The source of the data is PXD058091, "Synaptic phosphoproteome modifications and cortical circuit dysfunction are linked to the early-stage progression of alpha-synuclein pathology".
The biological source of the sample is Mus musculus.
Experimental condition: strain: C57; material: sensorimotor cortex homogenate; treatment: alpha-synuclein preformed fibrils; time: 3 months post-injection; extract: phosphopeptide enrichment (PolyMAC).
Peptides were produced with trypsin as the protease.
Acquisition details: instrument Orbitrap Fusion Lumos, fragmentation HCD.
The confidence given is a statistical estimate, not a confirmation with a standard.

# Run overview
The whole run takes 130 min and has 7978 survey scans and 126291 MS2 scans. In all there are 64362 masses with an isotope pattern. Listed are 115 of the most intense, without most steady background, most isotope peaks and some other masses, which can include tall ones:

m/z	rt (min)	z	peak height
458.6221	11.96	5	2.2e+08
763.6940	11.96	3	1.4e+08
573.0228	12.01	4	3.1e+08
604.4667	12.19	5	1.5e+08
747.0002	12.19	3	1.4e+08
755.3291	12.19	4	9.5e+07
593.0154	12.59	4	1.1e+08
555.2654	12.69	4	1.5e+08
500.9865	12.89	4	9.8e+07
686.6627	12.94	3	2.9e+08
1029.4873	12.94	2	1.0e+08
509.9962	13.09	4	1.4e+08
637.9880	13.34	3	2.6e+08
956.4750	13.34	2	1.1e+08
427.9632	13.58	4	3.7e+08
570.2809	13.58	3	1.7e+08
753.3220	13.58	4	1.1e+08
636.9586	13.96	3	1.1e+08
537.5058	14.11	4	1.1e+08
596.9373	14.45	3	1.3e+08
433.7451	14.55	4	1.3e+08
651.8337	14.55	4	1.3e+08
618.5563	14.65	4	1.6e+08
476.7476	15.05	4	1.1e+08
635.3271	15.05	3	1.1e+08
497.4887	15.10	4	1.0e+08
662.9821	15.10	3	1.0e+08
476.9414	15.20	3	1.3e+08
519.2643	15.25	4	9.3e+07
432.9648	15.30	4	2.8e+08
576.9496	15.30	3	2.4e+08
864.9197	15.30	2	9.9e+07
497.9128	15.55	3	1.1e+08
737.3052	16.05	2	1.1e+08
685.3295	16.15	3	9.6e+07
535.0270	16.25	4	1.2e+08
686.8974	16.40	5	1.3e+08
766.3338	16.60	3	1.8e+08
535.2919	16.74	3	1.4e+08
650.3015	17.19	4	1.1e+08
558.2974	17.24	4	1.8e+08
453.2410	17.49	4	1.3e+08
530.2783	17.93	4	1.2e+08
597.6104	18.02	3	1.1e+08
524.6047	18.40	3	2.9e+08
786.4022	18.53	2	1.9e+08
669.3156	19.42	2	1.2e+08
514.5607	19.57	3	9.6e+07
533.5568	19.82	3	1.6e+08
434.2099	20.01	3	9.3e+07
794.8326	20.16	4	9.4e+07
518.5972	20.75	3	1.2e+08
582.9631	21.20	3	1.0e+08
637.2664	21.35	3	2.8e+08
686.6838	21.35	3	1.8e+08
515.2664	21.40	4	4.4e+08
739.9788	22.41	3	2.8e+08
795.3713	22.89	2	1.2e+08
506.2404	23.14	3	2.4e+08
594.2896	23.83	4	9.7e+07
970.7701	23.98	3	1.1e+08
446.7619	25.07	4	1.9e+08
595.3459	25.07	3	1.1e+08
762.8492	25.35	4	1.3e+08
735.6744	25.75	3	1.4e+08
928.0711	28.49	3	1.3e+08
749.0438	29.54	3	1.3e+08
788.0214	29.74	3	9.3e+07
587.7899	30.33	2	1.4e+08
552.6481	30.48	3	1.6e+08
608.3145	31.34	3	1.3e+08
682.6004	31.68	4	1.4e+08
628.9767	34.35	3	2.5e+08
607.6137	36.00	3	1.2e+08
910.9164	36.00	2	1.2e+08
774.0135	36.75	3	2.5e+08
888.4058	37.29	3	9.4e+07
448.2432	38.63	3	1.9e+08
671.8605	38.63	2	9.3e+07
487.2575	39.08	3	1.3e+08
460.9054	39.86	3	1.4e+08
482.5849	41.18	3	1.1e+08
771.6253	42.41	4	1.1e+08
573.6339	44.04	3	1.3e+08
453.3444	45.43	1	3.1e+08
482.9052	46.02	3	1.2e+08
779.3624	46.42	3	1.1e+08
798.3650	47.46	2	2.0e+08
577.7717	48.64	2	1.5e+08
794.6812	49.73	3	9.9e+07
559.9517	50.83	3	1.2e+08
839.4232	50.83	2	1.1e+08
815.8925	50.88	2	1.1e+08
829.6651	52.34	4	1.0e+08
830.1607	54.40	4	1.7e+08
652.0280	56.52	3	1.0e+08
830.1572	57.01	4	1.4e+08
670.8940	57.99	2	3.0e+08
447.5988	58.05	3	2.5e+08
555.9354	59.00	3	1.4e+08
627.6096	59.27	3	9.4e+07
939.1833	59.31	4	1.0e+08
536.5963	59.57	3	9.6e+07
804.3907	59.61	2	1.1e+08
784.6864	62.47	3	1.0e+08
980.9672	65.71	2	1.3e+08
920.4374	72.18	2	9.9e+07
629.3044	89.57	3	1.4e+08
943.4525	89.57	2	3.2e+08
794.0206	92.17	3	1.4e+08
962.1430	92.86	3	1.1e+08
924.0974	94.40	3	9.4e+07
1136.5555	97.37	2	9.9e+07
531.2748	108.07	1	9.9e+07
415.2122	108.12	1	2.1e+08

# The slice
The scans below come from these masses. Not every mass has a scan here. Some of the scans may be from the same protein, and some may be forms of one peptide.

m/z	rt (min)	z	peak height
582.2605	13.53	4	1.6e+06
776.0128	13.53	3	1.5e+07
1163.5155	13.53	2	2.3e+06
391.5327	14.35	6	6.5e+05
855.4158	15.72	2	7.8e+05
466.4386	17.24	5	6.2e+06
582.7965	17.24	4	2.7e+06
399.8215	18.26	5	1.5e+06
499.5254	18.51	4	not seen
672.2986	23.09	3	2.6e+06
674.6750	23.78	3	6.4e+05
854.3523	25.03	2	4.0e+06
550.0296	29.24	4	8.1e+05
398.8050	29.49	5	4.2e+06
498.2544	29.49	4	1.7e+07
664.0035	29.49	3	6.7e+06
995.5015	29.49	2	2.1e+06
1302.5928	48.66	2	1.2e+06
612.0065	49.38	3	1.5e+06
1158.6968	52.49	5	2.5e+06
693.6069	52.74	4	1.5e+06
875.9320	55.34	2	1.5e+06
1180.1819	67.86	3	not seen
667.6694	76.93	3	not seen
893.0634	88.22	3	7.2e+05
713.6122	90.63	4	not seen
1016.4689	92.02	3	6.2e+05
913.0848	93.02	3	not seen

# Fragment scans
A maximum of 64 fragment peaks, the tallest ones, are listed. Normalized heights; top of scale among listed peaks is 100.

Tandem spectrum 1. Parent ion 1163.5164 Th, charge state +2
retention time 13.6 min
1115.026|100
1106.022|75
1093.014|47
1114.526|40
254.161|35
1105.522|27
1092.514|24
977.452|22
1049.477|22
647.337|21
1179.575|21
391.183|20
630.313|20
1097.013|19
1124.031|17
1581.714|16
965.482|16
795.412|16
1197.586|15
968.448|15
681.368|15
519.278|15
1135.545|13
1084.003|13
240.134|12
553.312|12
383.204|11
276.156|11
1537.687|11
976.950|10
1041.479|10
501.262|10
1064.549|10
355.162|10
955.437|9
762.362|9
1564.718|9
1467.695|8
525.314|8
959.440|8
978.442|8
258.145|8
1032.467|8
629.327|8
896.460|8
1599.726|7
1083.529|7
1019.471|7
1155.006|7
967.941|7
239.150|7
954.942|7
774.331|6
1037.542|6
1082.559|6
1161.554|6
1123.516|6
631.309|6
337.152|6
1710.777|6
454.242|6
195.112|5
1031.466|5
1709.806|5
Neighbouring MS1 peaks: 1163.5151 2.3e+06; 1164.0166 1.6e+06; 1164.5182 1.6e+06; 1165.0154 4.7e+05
Peak labels: 276.156 y2 | 391.183 y3 | 519.278 y4 | 647.337 y5 | 762.362 y6 | 978.442 y8 | 1049.477 y9 | 254.161 b2 | 383.204 b3 | 454.242 b4 | 553.312 b5 | 681.368 b6 | 795.412 b7 | 896.460 b8 | 258.145 y2-H2O | 501.262 y4-H2O | 629.327 y5-H2O | 630.313 y5-NH3 | 1031.466 y9-H2O | 965.482 b9-H3PO4 | 1064.549 b10-H3PO4 | 1179.575 b11-H3PO4 | 774.331 b14-NH3²⁺ | 1581.714 b15-H3PO4 | 976.950 b18-H3PO4²⁺ | 1041.479 b19-H3PO4²⁺ | 525.314 a5 | 1114.526 parent-H3PO4²⁺ | 1155.006 parent-NH3²⁺ | 977.452 b18-H3PO4²⁺ isotope | 1115.026 parent-H3PO4²⁺ isotope
Proposed sequence: RPEAVQNTS[Phospho]VDASEDQKDEK (0.85); else RPEAVQNTSVDAS[Phospho]EDQKDEK (0.10)
Same sequence; the site is what is uncertain.

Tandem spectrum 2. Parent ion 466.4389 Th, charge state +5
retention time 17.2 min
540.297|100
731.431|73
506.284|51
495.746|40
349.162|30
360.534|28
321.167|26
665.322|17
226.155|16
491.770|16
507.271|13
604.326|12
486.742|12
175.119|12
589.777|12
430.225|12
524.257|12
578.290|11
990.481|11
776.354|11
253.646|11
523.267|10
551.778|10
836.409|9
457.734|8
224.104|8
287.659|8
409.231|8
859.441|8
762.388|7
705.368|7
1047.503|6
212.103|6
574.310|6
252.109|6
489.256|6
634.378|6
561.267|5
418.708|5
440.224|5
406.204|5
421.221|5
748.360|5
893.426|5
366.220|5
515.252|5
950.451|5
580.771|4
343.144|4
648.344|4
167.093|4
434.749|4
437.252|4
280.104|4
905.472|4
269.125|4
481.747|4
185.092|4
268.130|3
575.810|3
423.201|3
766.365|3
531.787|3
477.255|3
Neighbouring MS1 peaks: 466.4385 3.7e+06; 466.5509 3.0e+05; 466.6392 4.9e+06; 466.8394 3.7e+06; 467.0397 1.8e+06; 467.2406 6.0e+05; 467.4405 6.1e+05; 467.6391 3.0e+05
Peak labels: 175.119 y1 | 409.231 y3 | 506.284 y4 | 253.646 y4²⁺ | 634.378 y5 | 731.431 y6 | 366.220 y6²⁺ | 434.749 y7²⁺ | 491.770 y9²⁺ | 540.297 y10²⁺ | 360.534 y10³⁺ | 575.810 y11²⁺ | 604.326 y12²⁺ | 343.144 b4 | 836.409 b10 | 418.708 b10²⁺ | 990.481 b12 | 495.746 b12²⁺ | 561.267 b13²⁺ | 589.777 b14²⁺ | 489.256 y4-NH3 | 531.787 y10-NH3²⁺ | 486.742 b12-H2O²⁺ | 580.771 b14-H2O²⁺ | 212.103 int(PGG) | 226.155 int(PK) | 252.109 int(GGH) | 269.125 int(PGGG) | 349.162 int(PGGH) | 423.201 int(PGGGPG) | 437.252 int(PGGPK) | 574.310 int(PGGHPK)
Proposed sequence: MPGGPKPGGGPGMGAPGGHPKPPHR (0.99)

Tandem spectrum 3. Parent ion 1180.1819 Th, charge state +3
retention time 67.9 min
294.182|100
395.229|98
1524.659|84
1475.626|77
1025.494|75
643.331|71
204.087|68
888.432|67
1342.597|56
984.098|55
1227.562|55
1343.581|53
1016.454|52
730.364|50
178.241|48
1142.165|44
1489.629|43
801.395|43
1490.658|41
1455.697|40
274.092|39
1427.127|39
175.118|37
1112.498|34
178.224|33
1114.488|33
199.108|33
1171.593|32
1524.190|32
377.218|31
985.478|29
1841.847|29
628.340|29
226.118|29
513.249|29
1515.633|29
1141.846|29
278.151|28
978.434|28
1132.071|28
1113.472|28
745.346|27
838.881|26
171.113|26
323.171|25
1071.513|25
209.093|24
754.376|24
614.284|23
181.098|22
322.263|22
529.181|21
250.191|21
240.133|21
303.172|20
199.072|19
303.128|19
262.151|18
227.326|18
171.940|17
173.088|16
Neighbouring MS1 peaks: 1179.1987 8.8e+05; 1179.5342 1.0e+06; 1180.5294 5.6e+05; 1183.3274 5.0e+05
Peak labels: 175.118 y1 | 262.151 y2 | 643.331 y5 | 730.364 y6 | 801.395 y7 | 888.432 y8 | 1025.494 y9 | 513.249 y9²⁺ | 1227.562 y11 | 614.284 y11²⁺ | 1342.597 y12 | 199.108 b2 | 181.098 b2-H2O | 294.182 b3-H2O | 395.229 b4-H3PO4 | 171.113 a2 | 303.128 int(SNT)
Proposed sequence: TPLT[Phospho]PPPASGTSSNTDVC[Carbamidomethyl]SVFDSDHSASPFHSR (0.40); else T[Phospho]PLTPPPASGTSSNTDVC[Carbamidomethyl]SVFDSDHSASPFHSR (0.10); else TPLTPPPASGTS[Phospho]SNTDVC[Carbamidomethyl]SVFDSDHSASPFHSR (0.05); else TPLTPPPASGTSS[Phospho]NTDVC[Carbamidomethyl]SVFDSDHSASPFHSR (0.05)
Same sequence; the site is what is uncertain.

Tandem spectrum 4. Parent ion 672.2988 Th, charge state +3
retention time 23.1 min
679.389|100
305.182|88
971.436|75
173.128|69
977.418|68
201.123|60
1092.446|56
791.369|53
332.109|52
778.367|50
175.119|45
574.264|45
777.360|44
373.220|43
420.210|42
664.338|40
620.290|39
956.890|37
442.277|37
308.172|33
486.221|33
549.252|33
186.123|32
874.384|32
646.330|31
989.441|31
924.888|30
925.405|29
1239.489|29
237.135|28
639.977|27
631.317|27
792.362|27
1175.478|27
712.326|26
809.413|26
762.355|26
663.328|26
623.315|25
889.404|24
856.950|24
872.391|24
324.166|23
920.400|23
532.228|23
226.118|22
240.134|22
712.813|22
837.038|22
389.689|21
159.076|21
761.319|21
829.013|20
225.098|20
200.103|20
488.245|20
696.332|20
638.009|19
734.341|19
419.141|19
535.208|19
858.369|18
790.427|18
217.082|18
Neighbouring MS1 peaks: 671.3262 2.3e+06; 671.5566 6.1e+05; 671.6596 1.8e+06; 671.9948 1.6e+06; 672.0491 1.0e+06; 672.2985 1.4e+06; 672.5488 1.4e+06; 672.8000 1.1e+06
Peak labels: 175.119 y1 | 373.220 y3 | 535.208 y9²⁺ | 761.319 y13²⁺ | 696.332 b7 | 809.413 b8 | 874.384 y8-H3PO4 | 971.436 y9-H3PO4 | 486.221 y9-H3PO4²⁺ | 712.326 y13-H3PO4²⁺ | 240.134 b3-H2O
Proposed sequence: GLSHVSDLHPNC[Carbamidomethyl]TGS[Phospho]PTR (0.75); else GLSHVSDLHPNC[Carbamidomethyl]T[Phospho]GSPTR (0.15)
Same sequence; the site is what is uncertain.

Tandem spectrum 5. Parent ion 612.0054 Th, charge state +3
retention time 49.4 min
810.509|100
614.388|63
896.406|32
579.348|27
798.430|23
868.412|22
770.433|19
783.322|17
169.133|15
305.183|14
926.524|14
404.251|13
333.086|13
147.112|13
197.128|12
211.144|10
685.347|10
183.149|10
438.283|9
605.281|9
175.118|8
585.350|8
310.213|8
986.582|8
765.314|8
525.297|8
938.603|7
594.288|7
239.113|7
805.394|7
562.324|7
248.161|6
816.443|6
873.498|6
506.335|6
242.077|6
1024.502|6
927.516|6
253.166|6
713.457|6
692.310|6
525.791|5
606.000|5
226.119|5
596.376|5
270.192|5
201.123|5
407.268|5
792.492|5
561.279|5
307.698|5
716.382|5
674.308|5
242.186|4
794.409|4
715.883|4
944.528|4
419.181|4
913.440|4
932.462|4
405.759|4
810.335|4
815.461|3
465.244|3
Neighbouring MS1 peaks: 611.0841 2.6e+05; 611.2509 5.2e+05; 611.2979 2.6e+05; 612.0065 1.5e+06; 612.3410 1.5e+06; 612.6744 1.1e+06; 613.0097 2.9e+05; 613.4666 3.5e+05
Peak labels: 147.112 y1 | 248.161 y2 | 305.183 y3 | 404.251 y4 | 614.388 y6 | 307.698 y6²⁺ | 713.457 y7 | 810.509 y8 | 405.759 y8²⁺ | 938.603 y9 | 270.192 b2 | 783.322 b6 | 896.406 b7 | 1024.502 b8 | 561.279 b9²⁺ | 715.883 b12²⁺ | 596.376 y6-H2O | 792.492 y8-H2O | 253.166 b2-NH3 | 419.181 b3-H2O | 438.283 b4-H3PO4 | 605.281 b5-H2O | 685.347 b6-H3PO4 | 765.314 b6-H2O | 798.430 b7-H3PO4 | 926.524 b8-H3PO4 | 868.412 a7 | 579.348 parent-H3PO4³⁺ | 606.000 parent-H2O³⁺ | 169.133 int(PV-CO) | 183.149 int(PI-CO) | 197.128 int(PV) | 211.144 int(PI) | 242.186 int(LK) | 310.213 int(VPI) | 407.268 int(PVPI) | 506.335 int(PVPIV) | 716.382 b12²⁺ isotope
Proposed sequence: LRS[Phospho]VSC[Carbamidomethyl]LKPVPIVGTK (0.95)

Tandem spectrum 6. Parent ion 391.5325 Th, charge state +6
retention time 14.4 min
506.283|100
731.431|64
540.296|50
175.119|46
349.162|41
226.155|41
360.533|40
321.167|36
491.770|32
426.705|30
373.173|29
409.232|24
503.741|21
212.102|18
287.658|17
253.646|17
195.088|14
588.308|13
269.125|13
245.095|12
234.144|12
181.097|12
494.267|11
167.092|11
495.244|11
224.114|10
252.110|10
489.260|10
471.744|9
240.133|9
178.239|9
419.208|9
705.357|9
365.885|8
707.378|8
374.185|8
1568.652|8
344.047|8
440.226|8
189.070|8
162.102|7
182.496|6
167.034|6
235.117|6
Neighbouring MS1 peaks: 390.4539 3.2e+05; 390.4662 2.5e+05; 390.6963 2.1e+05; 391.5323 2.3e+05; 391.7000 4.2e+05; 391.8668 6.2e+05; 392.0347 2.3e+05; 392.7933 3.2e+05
Relative to scan 2, this peptide measures about 15.99 Da heavier. Recurring here: that scan's y1, y3, y4, y4²⁺, y6, y9²⁺, y10²⁺ and y10³⁺. Shifted by that mass, divided by the ion's charge: that scan's b10²⁺ to 426.705, b12²⁺ to 503.741.
Peak labels: 175.119 y1 | 409.232 y3 | 506.283 y4 | 253.646 y4²⁺ | 731.431 y6 | 491.770 y9²⁺ | 540.296 y10²⁺ | 360.533 y10³⁺ | 245.095 b2 | 426.705 b10²⁺ | 503.741 b12²⁺ | 489.260 y4-NH3 | 181.097 b2-CH4SO | 167.092 int(GH-CO) | 189.070 int(GM) | 195.088 int(GH) | 212.102 int(PGG) | 226.155 int(PK) | 235.117 int(HP) | 252.110 int(GGH) | 269.125 int(PGGG) | 349.162 int(PGGH)
Proposed sequence: M[Oxidation]PGGPKPGGGPGMGAPGGHPKPPHR (0.85)

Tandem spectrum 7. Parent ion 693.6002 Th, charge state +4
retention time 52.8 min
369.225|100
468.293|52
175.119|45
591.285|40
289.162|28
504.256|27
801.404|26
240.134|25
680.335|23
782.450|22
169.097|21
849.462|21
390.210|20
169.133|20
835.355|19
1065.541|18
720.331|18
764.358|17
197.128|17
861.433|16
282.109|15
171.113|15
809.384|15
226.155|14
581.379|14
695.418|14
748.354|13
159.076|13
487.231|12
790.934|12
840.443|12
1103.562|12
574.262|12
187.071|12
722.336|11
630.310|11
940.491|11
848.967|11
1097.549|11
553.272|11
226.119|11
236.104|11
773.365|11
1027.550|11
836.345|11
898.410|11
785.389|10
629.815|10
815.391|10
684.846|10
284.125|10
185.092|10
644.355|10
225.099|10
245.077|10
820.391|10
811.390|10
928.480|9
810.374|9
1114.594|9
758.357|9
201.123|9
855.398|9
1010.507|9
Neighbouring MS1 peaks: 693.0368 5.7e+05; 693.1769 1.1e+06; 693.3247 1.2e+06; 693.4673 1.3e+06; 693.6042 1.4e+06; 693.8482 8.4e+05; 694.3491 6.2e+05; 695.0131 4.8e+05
Peak labels: 175.119 y1 | 369.225 y3 | 468.293 y4 | 581.379 y5 | 695.418 y6 | 782.450 y7 | 1027.550 y10 | 1114.594 y11 | 171.113 b2 | 722.336 b15²⁺ | 1097.549 y11-NH3 | 240.134 b3-H2O | 820.391 b17-H2O²⁺ | 1103.562 b24-H3PO4²⁺
Proposed sequence: AVSSPPTS[Phospho]PRPGSAATISSSASNIVPPR (0.30); else AVSS[Phospho]PPTSPRPGSAATISSSASNIVPPR (0.30); else AVS[Phospho]SPPTSPRPGSAATISSSASNIVPPR (0.15); else AVSSPPTSPRPGS[Phospho]AATISSSASNIVPPR (0.10)
Same sequence; the site is what is uncertain.

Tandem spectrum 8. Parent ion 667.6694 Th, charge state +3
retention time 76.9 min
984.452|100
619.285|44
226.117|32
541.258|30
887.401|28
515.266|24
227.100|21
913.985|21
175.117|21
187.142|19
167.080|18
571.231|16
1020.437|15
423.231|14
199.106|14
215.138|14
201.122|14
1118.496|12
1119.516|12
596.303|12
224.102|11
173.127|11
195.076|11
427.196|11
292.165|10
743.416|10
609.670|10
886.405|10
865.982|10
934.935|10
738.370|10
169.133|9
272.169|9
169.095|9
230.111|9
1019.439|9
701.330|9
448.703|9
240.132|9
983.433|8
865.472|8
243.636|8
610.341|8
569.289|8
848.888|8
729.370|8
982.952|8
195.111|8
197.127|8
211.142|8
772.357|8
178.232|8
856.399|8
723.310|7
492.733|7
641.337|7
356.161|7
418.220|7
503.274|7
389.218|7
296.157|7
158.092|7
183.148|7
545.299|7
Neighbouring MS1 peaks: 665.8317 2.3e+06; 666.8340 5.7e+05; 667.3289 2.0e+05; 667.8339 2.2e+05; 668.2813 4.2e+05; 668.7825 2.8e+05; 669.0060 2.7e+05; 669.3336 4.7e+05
Peak labels: 175.117 y1 | 389.218 y3 | 195.111 y3²⁺ | 243.636 y4²⁺ | 292.165 y5²⁺ | 515.266 b4 | 158.092 y1-NH3 | 701.330 b13-NH3²⁺
Proposed sequence: QLSWNAAQDPGHLPPDVR (0.90)

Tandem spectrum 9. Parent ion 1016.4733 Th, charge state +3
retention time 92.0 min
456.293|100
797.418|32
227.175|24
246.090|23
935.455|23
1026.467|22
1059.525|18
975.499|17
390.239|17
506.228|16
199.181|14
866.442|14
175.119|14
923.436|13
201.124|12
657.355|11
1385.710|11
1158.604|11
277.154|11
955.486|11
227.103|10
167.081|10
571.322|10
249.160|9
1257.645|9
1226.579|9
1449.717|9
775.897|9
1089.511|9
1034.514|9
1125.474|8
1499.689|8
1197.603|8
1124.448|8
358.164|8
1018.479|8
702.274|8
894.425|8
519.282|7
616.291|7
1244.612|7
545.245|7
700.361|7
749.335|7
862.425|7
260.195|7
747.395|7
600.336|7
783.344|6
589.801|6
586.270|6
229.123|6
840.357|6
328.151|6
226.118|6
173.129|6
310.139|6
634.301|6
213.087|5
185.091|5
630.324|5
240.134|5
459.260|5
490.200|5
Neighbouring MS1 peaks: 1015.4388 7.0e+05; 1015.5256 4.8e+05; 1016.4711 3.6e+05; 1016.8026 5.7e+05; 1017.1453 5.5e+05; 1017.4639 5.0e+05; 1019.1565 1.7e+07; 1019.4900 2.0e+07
Peak labels: 175.119 y1 | 456.293 y4 | 571.322 y5 | 700.361 y6 | 797.418 y7 | 1124.448 y9 | 227.175 b2 | 390.239 b3 | 747.395 b6 | 975.499 b8 | 277.154 y5-H2O²⁺ | 866.442 y8-H3PO4 | 1026.467 y9-H3PO4 | 1226.579 y11-H3PO4 | 199.181 a2 | 173.129 int(LS-CO) | 185.091 int(DP-CO) | 201.124 int(LS) | 213.087 int(DP) | 227.103 int(PE) | 358.164 int(LED) | 519.282 int(LYLE)
Proposed sequence: ILYLEDLDLSSSESGTTVC[Carbamidomethyl]S[Phospho]PEDPALR (0.90)

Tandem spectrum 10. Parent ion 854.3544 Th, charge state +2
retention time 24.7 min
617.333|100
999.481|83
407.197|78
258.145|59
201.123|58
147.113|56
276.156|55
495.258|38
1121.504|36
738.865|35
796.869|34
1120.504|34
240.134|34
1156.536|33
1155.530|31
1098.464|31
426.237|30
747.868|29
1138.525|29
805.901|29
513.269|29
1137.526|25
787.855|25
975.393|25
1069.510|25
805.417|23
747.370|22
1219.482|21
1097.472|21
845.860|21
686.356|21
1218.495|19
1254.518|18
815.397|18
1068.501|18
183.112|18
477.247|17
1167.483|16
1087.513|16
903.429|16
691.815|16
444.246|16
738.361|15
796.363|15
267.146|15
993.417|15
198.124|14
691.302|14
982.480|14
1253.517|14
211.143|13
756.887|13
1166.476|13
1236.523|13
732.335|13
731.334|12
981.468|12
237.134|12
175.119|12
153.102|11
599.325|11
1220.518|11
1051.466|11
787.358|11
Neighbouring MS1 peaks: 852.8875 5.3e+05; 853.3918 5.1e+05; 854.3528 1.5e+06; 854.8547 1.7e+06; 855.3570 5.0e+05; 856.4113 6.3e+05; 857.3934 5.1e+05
Peak labels: 147.113 y1 | 276.156 y2 | 407.197 y3 | 617.333 y5 | 444.246 b4 | 258.145 y2-H2O | 599.325 y5-H2O | 686.356 y6-H3PO4 | 815.397 y7-H3PO4 | 999.481 y9-H3PO4 | 1166.476 y10-H3PO4 | 1253.517 y11-H3PO4 | 691.302 y12-H3PO4²⁺ | 426.237 b4-H2O | 513.269 b5-H3PO4 | 201.123 a2 | 211.143 int(PL) | 1167.483 y10-H3PO4 isotope | 1254.518 y11-H3PO4 isotope
Proposed sequence: EVKSS[Phospho]PSES[Phospho]PLMEK (0.95)

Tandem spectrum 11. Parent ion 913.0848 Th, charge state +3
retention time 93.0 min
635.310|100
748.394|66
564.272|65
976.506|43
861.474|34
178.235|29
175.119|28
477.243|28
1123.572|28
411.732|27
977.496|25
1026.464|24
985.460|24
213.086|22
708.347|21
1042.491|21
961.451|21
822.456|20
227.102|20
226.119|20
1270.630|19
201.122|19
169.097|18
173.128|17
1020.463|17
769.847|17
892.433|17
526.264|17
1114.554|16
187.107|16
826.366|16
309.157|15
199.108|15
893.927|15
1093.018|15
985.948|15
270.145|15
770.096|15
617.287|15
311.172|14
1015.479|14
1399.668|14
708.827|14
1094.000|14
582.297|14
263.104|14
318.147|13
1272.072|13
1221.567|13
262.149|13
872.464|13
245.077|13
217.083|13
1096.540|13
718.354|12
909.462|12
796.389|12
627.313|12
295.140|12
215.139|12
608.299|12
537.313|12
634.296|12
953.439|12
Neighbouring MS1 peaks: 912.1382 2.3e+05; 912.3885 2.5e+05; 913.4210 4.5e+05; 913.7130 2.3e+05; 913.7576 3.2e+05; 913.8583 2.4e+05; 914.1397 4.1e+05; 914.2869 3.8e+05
Peak labels: 175.119 y1 | 262.149 y2 | 477.243 y4 | 564.272 y5 | 635.310 y6 | 748.394 y7 | 861.474 y8 | 976.506 y9 | 1123.572 y10 | 1270.630 y11 | 1399.668 y12 | 309.157 y6-H2O²⁺ | 526.264 b6-H2O | 627.313 b7-H2O
Proposed sequence: AAQSSVTAS[Phospho]PQTEEFFDLIASSQSR (0.45); else AAQS[Phospho]SVTASPQTEEFFDLIASSQSR (0.20); else AAQSS[Phospho]VTASPQTEEFFDLIASSQSR (0.20)
Same sequence; the site is what is uncertain.

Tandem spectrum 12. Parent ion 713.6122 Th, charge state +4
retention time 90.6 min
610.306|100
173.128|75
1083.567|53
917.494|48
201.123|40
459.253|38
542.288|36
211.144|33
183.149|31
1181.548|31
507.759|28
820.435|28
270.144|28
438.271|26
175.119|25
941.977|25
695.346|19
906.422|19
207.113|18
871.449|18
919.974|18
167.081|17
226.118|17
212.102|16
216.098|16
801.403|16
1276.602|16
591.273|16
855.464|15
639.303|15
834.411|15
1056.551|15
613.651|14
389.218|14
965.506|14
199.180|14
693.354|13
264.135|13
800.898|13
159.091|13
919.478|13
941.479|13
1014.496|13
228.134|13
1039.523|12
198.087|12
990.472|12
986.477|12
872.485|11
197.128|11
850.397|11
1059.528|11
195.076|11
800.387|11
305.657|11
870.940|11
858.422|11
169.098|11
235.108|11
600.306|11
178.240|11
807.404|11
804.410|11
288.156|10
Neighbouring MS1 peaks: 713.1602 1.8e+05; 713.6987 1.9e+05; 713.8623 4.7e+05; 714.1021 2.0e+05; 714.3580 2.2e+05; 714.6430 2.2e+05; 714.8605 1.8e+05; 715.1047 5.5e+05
Peak labels: 175.119 y1 | 610.306 y6 | 305.657 y6²⁺ | 820.435 y8 | 917.494 y9 | 459.253 y9²⁺ | 1181.548 y11 | 591.273 y11²⁺ | 906.422 y17²⁺ | 990.472 y19²⁺ | 201.123 b2 | 288.156 b3 | 872.485 b8 | 1083.567 y11-H3PO4 | 542.288 y11-H3PO4²⁺ | 693.354 y14-H3PO4²⁺ | 800.898 y16-H3PO4²⁺ | 941.479 y19-H3PO4²⁺ | 270.144 b3-H2O | 855.464 b8-NH3 | 173.128 a2 | 169.098 int(PA) | 183.149 int(PI-CO) | 198.087 int(SQ-H2O) | 207.113 int(SF-CO) | 211.144 int(PI) | 212.102 int(NP) | 216.098 int(SQ) | 226.118 int(QP) | 228.134 int(LN) | 235.108 int(SF) | 438.271 int(PILN) | 801.403 y16-H3PO4²⁺ isotope | 941.977 y19-H3PO4²⁺ isotope
Proposed sequence: SLSFPILNPALSQSSQPS[Phospho]PPLPGSHGR (0.90)

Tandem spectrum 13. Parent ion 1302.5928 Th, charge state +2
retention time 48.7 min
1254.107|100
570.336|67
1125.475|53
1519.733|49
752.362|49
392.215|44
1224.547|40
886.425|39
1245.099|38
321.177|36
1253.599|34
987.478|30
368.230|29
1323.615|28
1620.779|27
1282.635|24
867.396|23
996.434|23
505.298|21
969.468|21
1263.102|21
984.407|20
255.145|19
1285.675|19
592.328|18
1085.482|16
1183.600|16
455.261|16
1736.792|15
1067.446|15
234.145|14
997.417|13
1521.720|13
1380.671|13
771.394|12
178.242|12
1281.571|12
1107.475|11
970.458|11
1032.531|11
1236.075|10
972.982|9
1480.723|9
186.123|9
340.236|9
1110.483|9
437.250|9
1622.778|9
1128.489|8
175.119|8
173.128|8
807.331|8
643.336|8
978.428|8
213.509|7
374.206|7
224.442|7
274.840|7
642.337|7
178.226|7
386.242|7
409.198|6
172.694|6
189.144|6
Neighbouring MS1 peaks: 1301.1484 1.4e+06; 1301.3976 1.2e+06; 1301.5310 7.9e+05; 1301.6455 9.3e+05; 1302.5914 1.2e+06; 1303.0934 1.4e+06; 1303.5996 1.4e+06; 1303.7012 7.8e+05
Peak labels: 234.145 y2 | 321.177 y3 | 392.215 y4 | 505.298 y5 | 592.328 y6 | 752.362 y7 | 867.396 y8 | 996.434 y9 | 1125.475 y10 | 1224.547 y11 | 1323.615 y12 | 1519.733 y14 | 1620.779 y15 | 186.123 b2 | 386.242 b4 | 984.407 b9 | 1281.571 b12 | 374.206 y4-H2O | 978.428 y9-H2O | 1107.475 y10-H2O | 255.145 b3-H2O | 368.230 b4-H2O | 455.261 b5-H3PO4 | 643.336 b7-H3PO4 | 771.394 b8-H3PO4 | 886.425 b9-H3PO4 | 987.478 b10-H3PO4 | 1067.446 b10-H2O | 1183.600 b12-H3PO4 | 1253.599 parent-H3PO4²⁺
Proposed sequence: KGSIS[Phospho]STQDTPVVVEEDC[Carbamidomethyl]SLASSK (0.45); else KGSISS[Phospho]TQDTPVVVEEDC[Carbamidomethyl]SLASSK (0.25); else KGSISST[Phospho]QDTPVVVEEDC[Carbamidomethyl]SLASSK (0.15); else KGS[Phospho]ISSTQDTPVVVEEDC[Carbamidomethyl]SLASSK (0.10)
Same sequence; the site is what is uncertain.

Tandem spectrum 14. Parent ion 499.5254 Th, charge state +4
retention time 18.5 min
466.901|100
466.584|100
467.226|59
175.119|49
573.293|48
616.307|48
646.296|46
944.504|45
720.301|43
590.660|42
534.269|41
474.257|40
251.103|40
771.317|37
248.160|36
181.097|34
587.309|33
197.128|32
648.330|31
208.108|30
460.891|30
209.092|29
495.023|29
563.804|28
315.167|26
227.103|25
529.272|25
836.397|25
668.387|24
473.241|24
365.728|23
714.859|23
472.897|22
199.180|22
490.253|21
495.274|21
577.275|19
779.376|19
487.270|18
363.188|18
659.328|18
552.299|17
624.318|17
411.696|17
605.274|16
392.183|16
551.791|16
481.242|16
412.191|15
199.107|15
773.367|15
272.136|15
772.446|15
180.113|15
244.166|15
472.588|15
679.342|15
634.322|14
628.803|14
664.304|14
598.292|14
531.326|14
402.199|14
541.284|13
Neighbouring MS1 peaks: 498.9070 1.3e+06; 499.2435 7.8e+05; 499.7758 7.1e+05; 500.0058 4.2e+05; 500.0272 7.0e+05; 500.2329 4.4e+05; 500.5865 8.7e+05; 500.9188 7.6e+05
Peak labels: 248.160 y2 | 474.257 y4 | 365.728 y6²⁺ | 487.270 y9²⁺ | 551.791 y10²⁺ | 772.446 y14²⁺ | 590.660 y16³⁺ | 208.108 b2-H2O | 209.092 b2-NH3 | 634.322 b6-H2O | 624.318 b12-H2O²⁺ | 495.023 parent-H2O⁴⁺ | 495.274 parent-NH3⁴⁺
Proposed sequence: QPPESLKLEAGDKKPETK (0.90)

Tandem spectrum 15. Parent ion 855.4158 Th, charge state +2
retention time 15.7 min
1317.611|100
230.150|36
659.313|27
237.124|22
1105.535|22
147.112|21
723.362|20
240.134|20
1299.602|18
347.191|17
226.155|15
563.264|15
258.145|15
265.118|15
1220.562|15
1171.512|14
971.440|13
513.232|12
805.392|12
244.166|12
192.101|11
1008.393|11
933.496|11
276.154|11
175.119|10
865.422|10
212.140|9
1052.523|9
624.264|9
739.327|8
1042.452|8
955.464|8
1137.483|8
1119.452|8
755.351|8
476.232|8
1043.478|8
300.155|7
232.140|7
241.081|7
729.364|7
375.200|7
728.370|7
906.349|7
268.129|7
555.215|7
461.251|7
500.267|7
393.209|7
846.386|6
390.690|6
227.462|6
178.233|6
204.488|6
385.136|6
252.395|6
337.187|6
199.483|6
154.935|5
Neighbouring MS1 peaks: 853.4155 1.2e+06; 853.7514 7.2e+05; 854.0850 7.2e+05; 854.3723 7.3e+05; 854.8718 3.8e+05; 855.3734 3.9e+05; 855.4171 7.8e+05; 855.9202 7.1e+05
Peak labels: 147.112 y1 | 276.154 y2 | 347.191 y3 | 476.232 y4 | 563.264 y5 | 805.392 y7 | 933.496 y8 | 1105.535 y10 | 1220.562 y11 | 1317.611 y12 | 659.313 y12²⁺ | 723.362 y13²⁺ | 265.118 b2 | 393.209 b3 | 258.145 y2-H2O | 1299.602 y12-H2O | 375.200 b3-H2O | 237.124 a2 | 212.140 int(TK-H2O) | 226.155 int(KP) | 230.150 int(TK) | 385.136 int(PN[Deamidated]GD) | 513.232 int(PN[Deamidated]GDK)
Proposed sequence: YTKPN[Deamidated]GDKELSEAEK (0.99)

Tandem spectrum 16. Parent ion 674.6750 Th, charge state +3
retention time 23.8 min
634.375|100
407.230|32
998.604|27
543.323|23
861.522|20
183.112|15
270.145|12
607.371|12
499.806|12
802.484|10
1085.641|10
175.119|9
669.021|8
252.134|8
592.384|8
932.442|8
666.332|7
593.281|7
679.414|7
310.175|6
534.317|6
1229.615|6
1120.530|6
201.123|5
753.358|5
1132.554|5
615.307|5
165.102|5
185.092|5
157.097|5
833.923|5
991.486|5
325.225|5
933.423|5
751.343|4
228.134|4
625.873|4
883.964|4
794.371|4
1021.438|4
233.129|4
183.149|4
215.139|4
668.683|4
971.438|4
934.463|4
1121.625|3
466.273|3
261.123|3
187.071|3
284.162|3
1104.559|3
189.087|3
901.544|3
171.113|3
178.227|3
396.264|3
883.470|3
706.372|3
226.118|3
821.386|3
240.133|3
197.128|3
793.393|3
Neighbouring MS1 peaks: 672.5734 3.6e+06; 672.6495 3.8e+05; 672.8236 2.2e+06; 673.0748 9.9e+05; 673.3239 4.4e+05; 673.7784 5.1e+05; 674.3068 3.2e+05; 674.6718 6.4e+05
Peak labels: 175.119 y1 | 932.442 y8 | 1132.554 y10 | 1229.615 y11 | 615.307 y11²⁺ | 593.281 b5 | 706.372 b6 | 793.393 b7 | 934.463 y17-NH3²⁺
Proposed sequence: HINNNLSPSLGDAQEEKR (0.90)

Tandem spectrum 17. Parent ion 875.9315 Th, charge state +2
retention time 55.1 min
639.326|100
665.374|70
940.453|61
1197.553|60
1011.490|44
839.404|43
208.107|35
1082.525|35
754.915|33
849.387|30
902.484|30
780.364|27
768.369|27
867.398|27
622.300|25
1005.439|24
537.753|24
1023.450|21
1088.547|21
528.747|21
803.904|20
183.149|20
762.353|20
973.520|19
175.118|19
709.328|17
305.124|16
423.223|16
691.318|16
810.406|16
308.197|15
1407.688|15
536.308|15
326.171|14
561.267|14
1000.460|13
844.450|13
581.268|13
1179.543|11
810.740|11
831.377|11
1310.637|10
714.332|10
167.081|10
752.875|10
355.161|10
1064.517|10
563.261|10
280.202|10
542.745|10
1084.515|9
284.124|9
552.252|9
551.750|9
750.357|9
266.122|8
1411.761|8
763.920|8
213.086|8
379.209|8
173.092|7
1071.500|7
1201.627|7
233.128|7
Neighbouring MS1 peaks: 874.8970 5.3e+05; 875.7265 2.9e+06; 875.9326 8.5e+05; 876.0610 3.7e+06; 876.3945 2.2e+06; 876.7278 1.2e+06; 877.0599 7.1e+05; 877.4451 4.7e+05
Peak labels: 175.118 y1 | 665.374 y6 | 1000.460 y9 | 1071.500 y10 | 803.904 y15²⁺ | 902.484 y9-H3PO4 | 973.520 y10-H3PO4 | 1088.547 y11-H3PO4 | 1201.627 y12-H3PO4 | 1411.761 y14-H3PO4 | 754.915 y15-H3PO4²⁺
Proposed sequence: GSPPLLDAPAS[Phospho]PPQAPR (0.99)

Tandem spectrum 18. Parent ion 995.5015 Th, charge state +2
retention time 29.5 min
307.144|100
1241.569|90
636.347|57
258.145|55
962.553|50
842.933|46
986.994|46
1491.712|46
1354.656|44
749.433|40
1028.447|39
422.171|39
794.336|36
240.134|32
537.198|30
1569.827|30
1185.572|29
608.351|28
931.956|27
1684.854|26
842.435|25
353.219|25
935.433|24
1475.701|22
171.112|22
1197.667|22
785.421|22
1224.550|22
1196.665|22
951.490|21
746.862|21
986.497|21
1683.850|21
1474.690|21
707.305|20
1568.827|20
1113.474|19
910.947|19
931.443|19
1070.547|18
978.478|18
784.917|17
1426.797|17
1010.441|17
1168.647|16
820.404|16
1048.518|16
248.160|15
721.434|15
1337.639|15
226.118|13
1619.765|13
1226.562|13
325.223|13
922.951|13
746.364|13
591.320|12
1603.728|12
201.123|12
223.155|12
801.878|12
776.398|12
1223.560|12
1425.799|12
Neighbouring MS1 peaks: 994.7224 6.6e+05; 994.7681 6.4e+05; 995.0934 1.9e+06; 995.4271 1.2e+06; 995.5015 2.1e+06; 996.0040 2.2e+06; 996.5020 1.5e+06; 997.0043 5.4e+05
Peak labels: 307.144 y2 | 422.171 y3 | 537.198 y4 | 707.305 y6 | 794.336 y7 | 1028.447 y9 | 1241.569 y11 | 1354.656 y12 | 1491.712 y13 | 746.364 y13²⁺ | 1619.765 y14 | 171.112 b2 | 258.145 b3 | 636.347 b6 | 749.433 b7 | 962.553 b9 | 1196.665 b11 | 1568.827 b15 | 784.917 b15²⁺ | 1683.850 b16 | 842.435 b16²⁺ | 1010.441 y9-H2O | 1223.560 y11-H2O | 1224.550 y11-NH3 | 1337.639 y12-NH3 | 1474.690 y13-NH3 | 801.878 y14-NH3²⁺ | 240.134 b3-H2O | 353.219 b4-H2O | 776.398 b15-NH3²⁺ | 608.351 a6 | 721.434 a7 | 986.497 parent-H2O²⁺ | 986.994 parent-NH3²⁺ | 201.123 int(LS) | 746.862 y13²⁺ isotope | 785.421 b15²⁺ isotope | 842.933 b16²⁺ isotope | 1197.667 b11 isotope | 1475.701 y13-NH3 isotope | 1569.827 b15 isotope | 1684.854 b16 isotope
Proposed sequence: GLSLQHIGRPHSGIDDC[Carbamidomethyl]K (0.99)

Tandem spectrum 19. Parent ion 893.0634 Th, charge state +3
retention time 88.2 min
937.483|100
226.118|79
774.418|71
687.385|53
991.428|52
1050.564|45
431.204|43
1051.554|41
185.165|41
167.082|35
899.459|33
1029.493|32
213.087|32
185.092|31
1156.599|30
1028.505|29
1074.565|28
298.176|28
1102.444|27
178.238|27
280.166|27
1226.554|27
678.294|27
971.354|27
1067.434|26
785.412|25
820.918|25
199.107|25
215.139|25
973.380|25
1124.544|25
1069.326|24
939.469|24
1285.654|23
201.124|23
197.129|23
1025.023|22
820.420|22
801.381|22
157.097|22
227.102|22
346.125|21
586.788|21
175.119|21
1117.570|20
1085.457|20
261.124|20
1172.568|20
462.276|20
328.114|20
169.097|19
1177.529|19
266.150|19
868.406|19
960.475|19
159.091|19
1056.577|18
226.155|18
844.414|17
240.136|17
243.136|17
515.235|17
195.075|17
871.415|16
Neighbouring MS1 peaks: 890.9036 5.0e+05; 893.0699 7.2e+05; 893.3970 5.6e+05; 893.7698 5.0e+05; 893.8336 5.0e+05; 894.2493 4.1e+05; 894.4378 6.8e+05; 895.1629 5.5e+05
Peak labels: 462.276 y4 | 687.385 y6 | 774.418 y7 | 937.483 y8 | 1050.564 y9 | 243.136 b2 | 971.354 b9-H3PO4 | 215.139 a2 | 328.114 int(ETD-H2O) | 346.125 int(ETD)
Proposed sequence: LENEGS[Phospho]DEDIETDVLYSPQMALK via the M+1 peak (0.45); else LENEGSDEDIET[Phospho]DVLYSPQMALK via the M+1 peak (0.45)
Same sequence; the site is what is uncertain.

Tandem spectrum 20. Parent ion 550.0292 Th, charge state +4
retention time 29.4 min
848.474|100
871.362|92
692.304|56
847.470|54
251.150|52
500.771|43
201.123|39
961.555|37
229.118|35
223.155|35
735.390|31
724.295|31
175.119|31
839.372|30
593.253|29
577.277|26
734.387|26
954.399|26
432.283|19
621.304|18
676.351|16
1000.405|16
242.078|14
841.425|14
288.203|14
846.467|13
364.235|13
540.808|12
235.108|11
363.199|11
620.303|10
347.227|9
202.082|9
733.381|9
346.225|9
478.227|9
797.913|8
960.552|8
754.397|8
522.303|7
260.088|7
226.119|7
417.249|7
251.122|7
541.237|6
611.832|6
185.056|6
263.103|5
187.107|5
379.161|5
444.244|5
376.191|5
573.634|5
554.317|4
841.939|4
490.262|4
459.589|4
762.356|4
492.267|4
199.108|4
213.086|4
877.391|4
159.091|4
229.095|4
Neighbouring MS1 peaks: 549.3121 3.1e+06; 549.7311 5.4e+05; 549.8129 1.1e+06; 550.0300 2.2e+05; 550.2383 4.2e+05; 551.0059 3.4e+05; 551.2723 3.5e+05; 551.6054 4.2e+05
Peak labels: 175.119 y1 | 432.283 y7²⁺ | 554.317 y9²⁺ | 611.832 y10²⁺ | 676.351 y11²⁺ | 754.397 y13²⁺ | 797.913 y14²⁺ | 841.425 y15²⁺ | 202.082 b2 | 961.555 y8-NH3 | 185.056 b2-NH3
Proposed sequence: SNVDVSSGVEDEDPKRPLPR via the M+1 peak (0.90)

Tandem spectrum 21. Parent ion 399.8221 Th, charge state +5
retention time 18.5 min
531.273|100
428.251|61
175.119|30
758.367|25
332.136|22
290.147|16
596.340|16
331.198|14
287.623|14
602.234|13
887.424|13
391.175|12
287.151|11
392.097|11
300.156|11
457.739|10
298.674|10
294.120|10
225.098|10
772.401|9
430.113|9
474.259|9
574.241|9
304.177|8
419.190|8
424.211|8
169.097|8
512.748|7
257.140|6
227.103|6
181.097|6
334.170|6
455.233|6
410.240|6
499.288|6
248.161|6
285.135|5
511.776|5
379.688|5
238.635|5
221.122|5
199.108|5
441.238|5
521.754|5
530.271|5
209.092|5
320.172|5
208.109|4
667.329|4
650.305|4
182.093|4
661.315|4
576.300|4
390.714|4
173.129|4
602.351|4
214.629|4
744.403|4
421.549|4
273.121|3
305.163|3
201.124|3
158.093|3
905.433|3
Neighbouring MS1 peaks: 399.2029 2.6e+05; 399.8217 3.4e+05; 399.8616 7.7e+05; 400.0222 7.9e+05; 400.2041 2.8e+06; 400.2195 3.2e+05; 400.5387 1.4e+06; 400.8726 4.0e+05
Peak labels: 248.161 y2 | 474.259 y4 | 602.351 y5 | 390.714 b7²⁺ | 511.776 b9²⁺ | 208.109 b2-H2O | 209.092 b2-NH3 | 305.163 b3-H2O
Proposed sequence: QPPESLKLEAGDKKPETK (0.90)
Another precursor seems to contribute: HFRPELEDR, charge 3, m/z 400.20; its peaks: 175.119 y1 | 285.135 b2 | 290.147 y2 | 419.190 y3 | 441.238 b3 | 661.315 y5 | 667.329 b5 | 758.367 y6

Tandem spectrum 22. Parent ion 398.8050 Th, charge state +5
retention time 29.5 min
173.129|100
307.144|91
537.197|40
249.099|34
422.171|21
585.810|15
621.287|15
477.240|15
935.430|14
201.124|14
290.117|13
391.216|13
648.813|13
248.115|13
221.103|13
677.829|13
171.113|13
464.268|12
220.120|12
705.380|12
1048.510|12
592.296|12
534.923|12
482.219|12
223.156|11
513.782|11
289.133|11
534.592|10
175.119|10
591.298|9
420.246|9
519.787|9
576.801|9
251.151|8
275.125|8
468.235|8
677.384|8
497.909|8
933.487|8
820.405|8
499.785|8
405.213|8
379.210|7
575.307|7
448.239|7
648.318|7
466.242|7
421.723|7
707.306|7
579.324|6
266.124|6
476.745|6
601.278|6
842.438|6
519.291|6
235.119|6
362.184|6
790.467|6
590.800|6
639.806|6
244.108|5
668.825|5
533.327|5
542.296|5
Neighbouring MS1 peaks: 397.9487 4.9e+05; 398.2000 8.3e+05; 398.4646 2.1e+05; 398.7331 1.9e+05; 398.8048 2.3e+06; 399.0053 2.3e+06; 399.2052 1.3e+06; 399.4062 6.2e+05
The same neutral mass as scan 18, at another charge and at about the same time. Shared peaks include that scan's b2, b16²⁺, y2, y3, y4 and y6.
Peak labels: 307.144 y2 | 422.171 y3 | 537.197 y4 | 707.306 y6 | 621.287 y11²⁺ | 677.829 y12²⁺ | 497.909 y13³⁺ | 171.113 b2 | 842.438 b16²⁺ | 289.133 y2-H2O | 290.117 y2-NH3 | 668.825 y12-H2O²⁺ | 379.210 int(LQH) | 448.239 int(GRPH) | 466.242 int(SLQH)
Proposed sequence: GLSLQHIGRPHSGIDDC[Carbamidomethyl]K (0.90)

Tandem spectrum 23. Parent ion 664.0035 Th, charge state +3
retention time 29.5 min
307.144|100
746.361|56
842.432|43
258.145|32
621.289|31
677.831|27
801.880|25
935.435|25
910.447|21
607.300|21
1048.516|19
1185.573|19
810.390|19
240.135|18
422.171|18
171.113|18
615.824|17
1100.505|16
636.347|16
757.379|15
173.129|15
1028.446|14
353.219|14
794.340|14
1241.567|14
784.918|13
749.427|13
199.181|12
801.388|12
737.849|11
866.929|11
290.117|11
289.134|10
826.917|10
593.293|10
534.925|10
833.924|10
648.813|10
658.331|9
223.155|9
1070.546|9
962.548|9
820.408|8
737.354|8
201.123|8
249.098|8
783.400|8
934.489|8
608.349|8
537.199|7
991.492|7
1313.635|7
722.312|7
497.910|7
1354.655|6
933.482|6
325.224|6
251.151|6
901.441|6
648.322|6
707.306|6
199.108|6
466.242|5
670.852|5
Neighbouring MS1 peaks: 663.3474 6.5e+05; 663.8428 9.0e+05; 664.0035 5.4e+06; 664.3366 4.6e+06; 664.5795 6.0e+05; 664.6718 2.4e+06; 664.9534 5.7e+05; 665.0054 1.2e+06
Same neutral mass as scan 22, in a different charge state and at about the same time. Shared peaks include scan 22's b2, b16²⁺, y2, y3, y4, y6, y11²⁺ and y12²⁺.
Peak labels: 307.144 y2 | 422.171 y3 | 537.199 y4 | 707.306 y6 | 794.340 y7 | 1028.446 y9 | 1241.567 y11 | 621.289 y11²⁺ | 1354.655 y12 | 677.831 y12²⁺ | 746.361 y13²⁺ | 810.390 y14²⁺ | 866.929 y15²⁺ | 910.447 y16²⁺ | 607.300 y16³⁺ | 171.113 b2 | 258.145 b3 | 636.347 b6 | 749.427 b7 | 962.548 b9 | 784.918 b15²⁺ | 842.432 b16²⁺ | 289.134 y2-H2O | 290.117 y2-NH3 | 737.354 y13-H2O²⁺ | 737.849 y13-NH3²⁺ | 801.388 y14-H2O²⁺ | 801.880 y14-NH3²⁺ | 901.441 y16-H2O²⁺ | 240.135 b3-H2O | 353.219 b4-H2O | 833.924 b16-NH3²⁺ | 608.349 a6 | 658.331 parent-NH3³⁺ | 173.129 int(LS-CO) | 201.123 int(LS) | 223.155 int(HI-CO) | 251.151 int(HI) | 466.242 int(SLQH)
Proposed sequence: GLSLQHIGRPHSGIDDC[Carbamidomethyl]K (0.99)

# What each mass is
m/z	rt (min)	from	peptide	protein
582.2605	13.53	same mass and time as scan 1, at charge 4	RPEAVQNTS[Phospho]VDASEDQKDEK (site uncertain)	Pde2a
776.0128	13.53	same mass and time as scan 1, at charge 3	RPEAVQNTS[Phospho]VDASEDQKDEK (site uncertain)	Pde2a
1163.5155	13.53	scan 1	RPEAVQNTS[Phospho]VDASEDQKDEK (site uncertain)	Pde2a
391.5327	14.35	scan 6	M[Oxidation]PGGPKPGGGPGMGAPGGHPKPPHR	Sfpq
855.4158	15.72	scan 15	YTKPN[Deamidated]GDKELSEAEK	Oga
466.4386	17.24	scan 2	MPGGPKPGGGPGMGAPGGHPKPPHR	Sfpq
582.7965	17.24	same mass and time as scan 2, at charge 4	MPGGPKPGGGPGMGAPGGHPKPPHR	Sfpq
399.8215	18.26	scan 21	QPPESLKLEAGDKKPETK	Ndufs3
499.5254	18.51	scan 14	QPPESLKLEAGDKKPETK	Ndufs3
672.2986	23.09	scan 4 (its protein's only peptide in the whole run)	GLSHVSDLHPNC[Carbamidomethyl]TGS[Phospho]PTR (site uncertain)	Ankrd12 (rests on one peptide)
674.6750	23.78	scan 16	HINNNLSPSLGDAQEEKR	Fam171b
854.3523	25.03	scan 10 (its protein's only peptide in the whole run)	EVKSS[Phospho]PSES[Phospho]PLMEK	Slc20a1 (rests on one peptide)
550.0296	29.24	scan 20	SNVDVSSGVEDEDPKRPLPR via the M+1 peak	Pitpnm3
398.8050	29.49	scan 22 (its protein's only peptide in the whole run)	GLSLQHIGRPHSGIDDC[Carbamidomethyl]K	Eri3 (rests on one peptide)
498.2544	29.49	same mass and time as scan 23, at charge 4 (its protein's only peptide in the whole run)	GLSLQHIGRPHSGIDDC[Carbamidomethyl]K	Eri3 (rests on one peptide)
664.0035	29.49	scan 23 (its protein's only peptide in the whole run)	GLSLQHIGRPHSGIDDC[Carbamidomethyl]K	Eri3 (rests on one peptide)
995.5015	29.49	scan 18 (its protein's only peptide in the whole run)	GLSLQHIGRPHSGIDDC[Carbamidomethyl]K	Eri3 (rests on one peptide)
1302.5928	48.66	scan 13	KGSIS[Phospho]STQDTPVVVEEDC[Carbamidomethyl]SLASSK (site uncertain)	Pitpnm3
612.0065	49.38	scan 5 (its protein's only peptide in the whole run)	LRS[Phospho]VSC[Carbamidomethyl]LKPVPIVGTK	Sccpdh (rests on one peptide)
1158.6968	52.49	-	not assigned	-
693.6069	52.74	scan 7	AVSSPPTS[Phospho]PRPGSAATISSSASNIVPPR (site uncertain)	Srp72
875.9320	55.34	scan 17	GSPPLLDAPAS[Phospho]PPQAPR	Pitpnm3
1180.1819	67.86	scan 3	TPLT[Phospho]PPPASGTSSNTDVC[Carbamidomethyl]SVFDSDHSASPFHSR (only a guess)	Sos1, if the peptide is right
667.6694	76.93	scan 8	QLSWNAAQDPGHLPPDVR	Gpsm1
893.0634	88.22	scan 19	LENEGS[Phospho]DEDIETDVLYSPQMALK via the M+1 peak (site uncertain)	Oga
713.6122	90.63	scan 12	SLSFPILNPALSQSSQPS[Phospho]PPLPGSHGR	Rnf214
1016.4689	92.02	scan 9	ILYLEDLDLSSSESGTTVC[Carbamidomethyl]S[Phospho]PEDPALR	Fam171b
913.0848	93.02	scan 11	AAQSSVTAS[Phospho]PQTEEFFDLIASSQSR (only a guess)	Gpsm1, if the peptide is right

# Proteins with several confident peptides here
- Scans 9 and 16: 2 peptides of Protein FAM171B (Fam171b, Q14CH0). These scans cover residues 495-512 and 733-759 of its 825 residues.
- Scans 13, 17 and 20: 3 peptides of Membrane-associated phosphatidylinositol transfer protein 3 (Pitpnm3, Q3UHE1). These scans cover residues 293-316, 321-340 and 494-510 of its 974 residues.
- Scans 15 and 19: 2 peptides of Protein O-GlcNAcase (Oga, Q9EQQ9). These scans cover residues 359-381 and 805-819 of its 916 residues.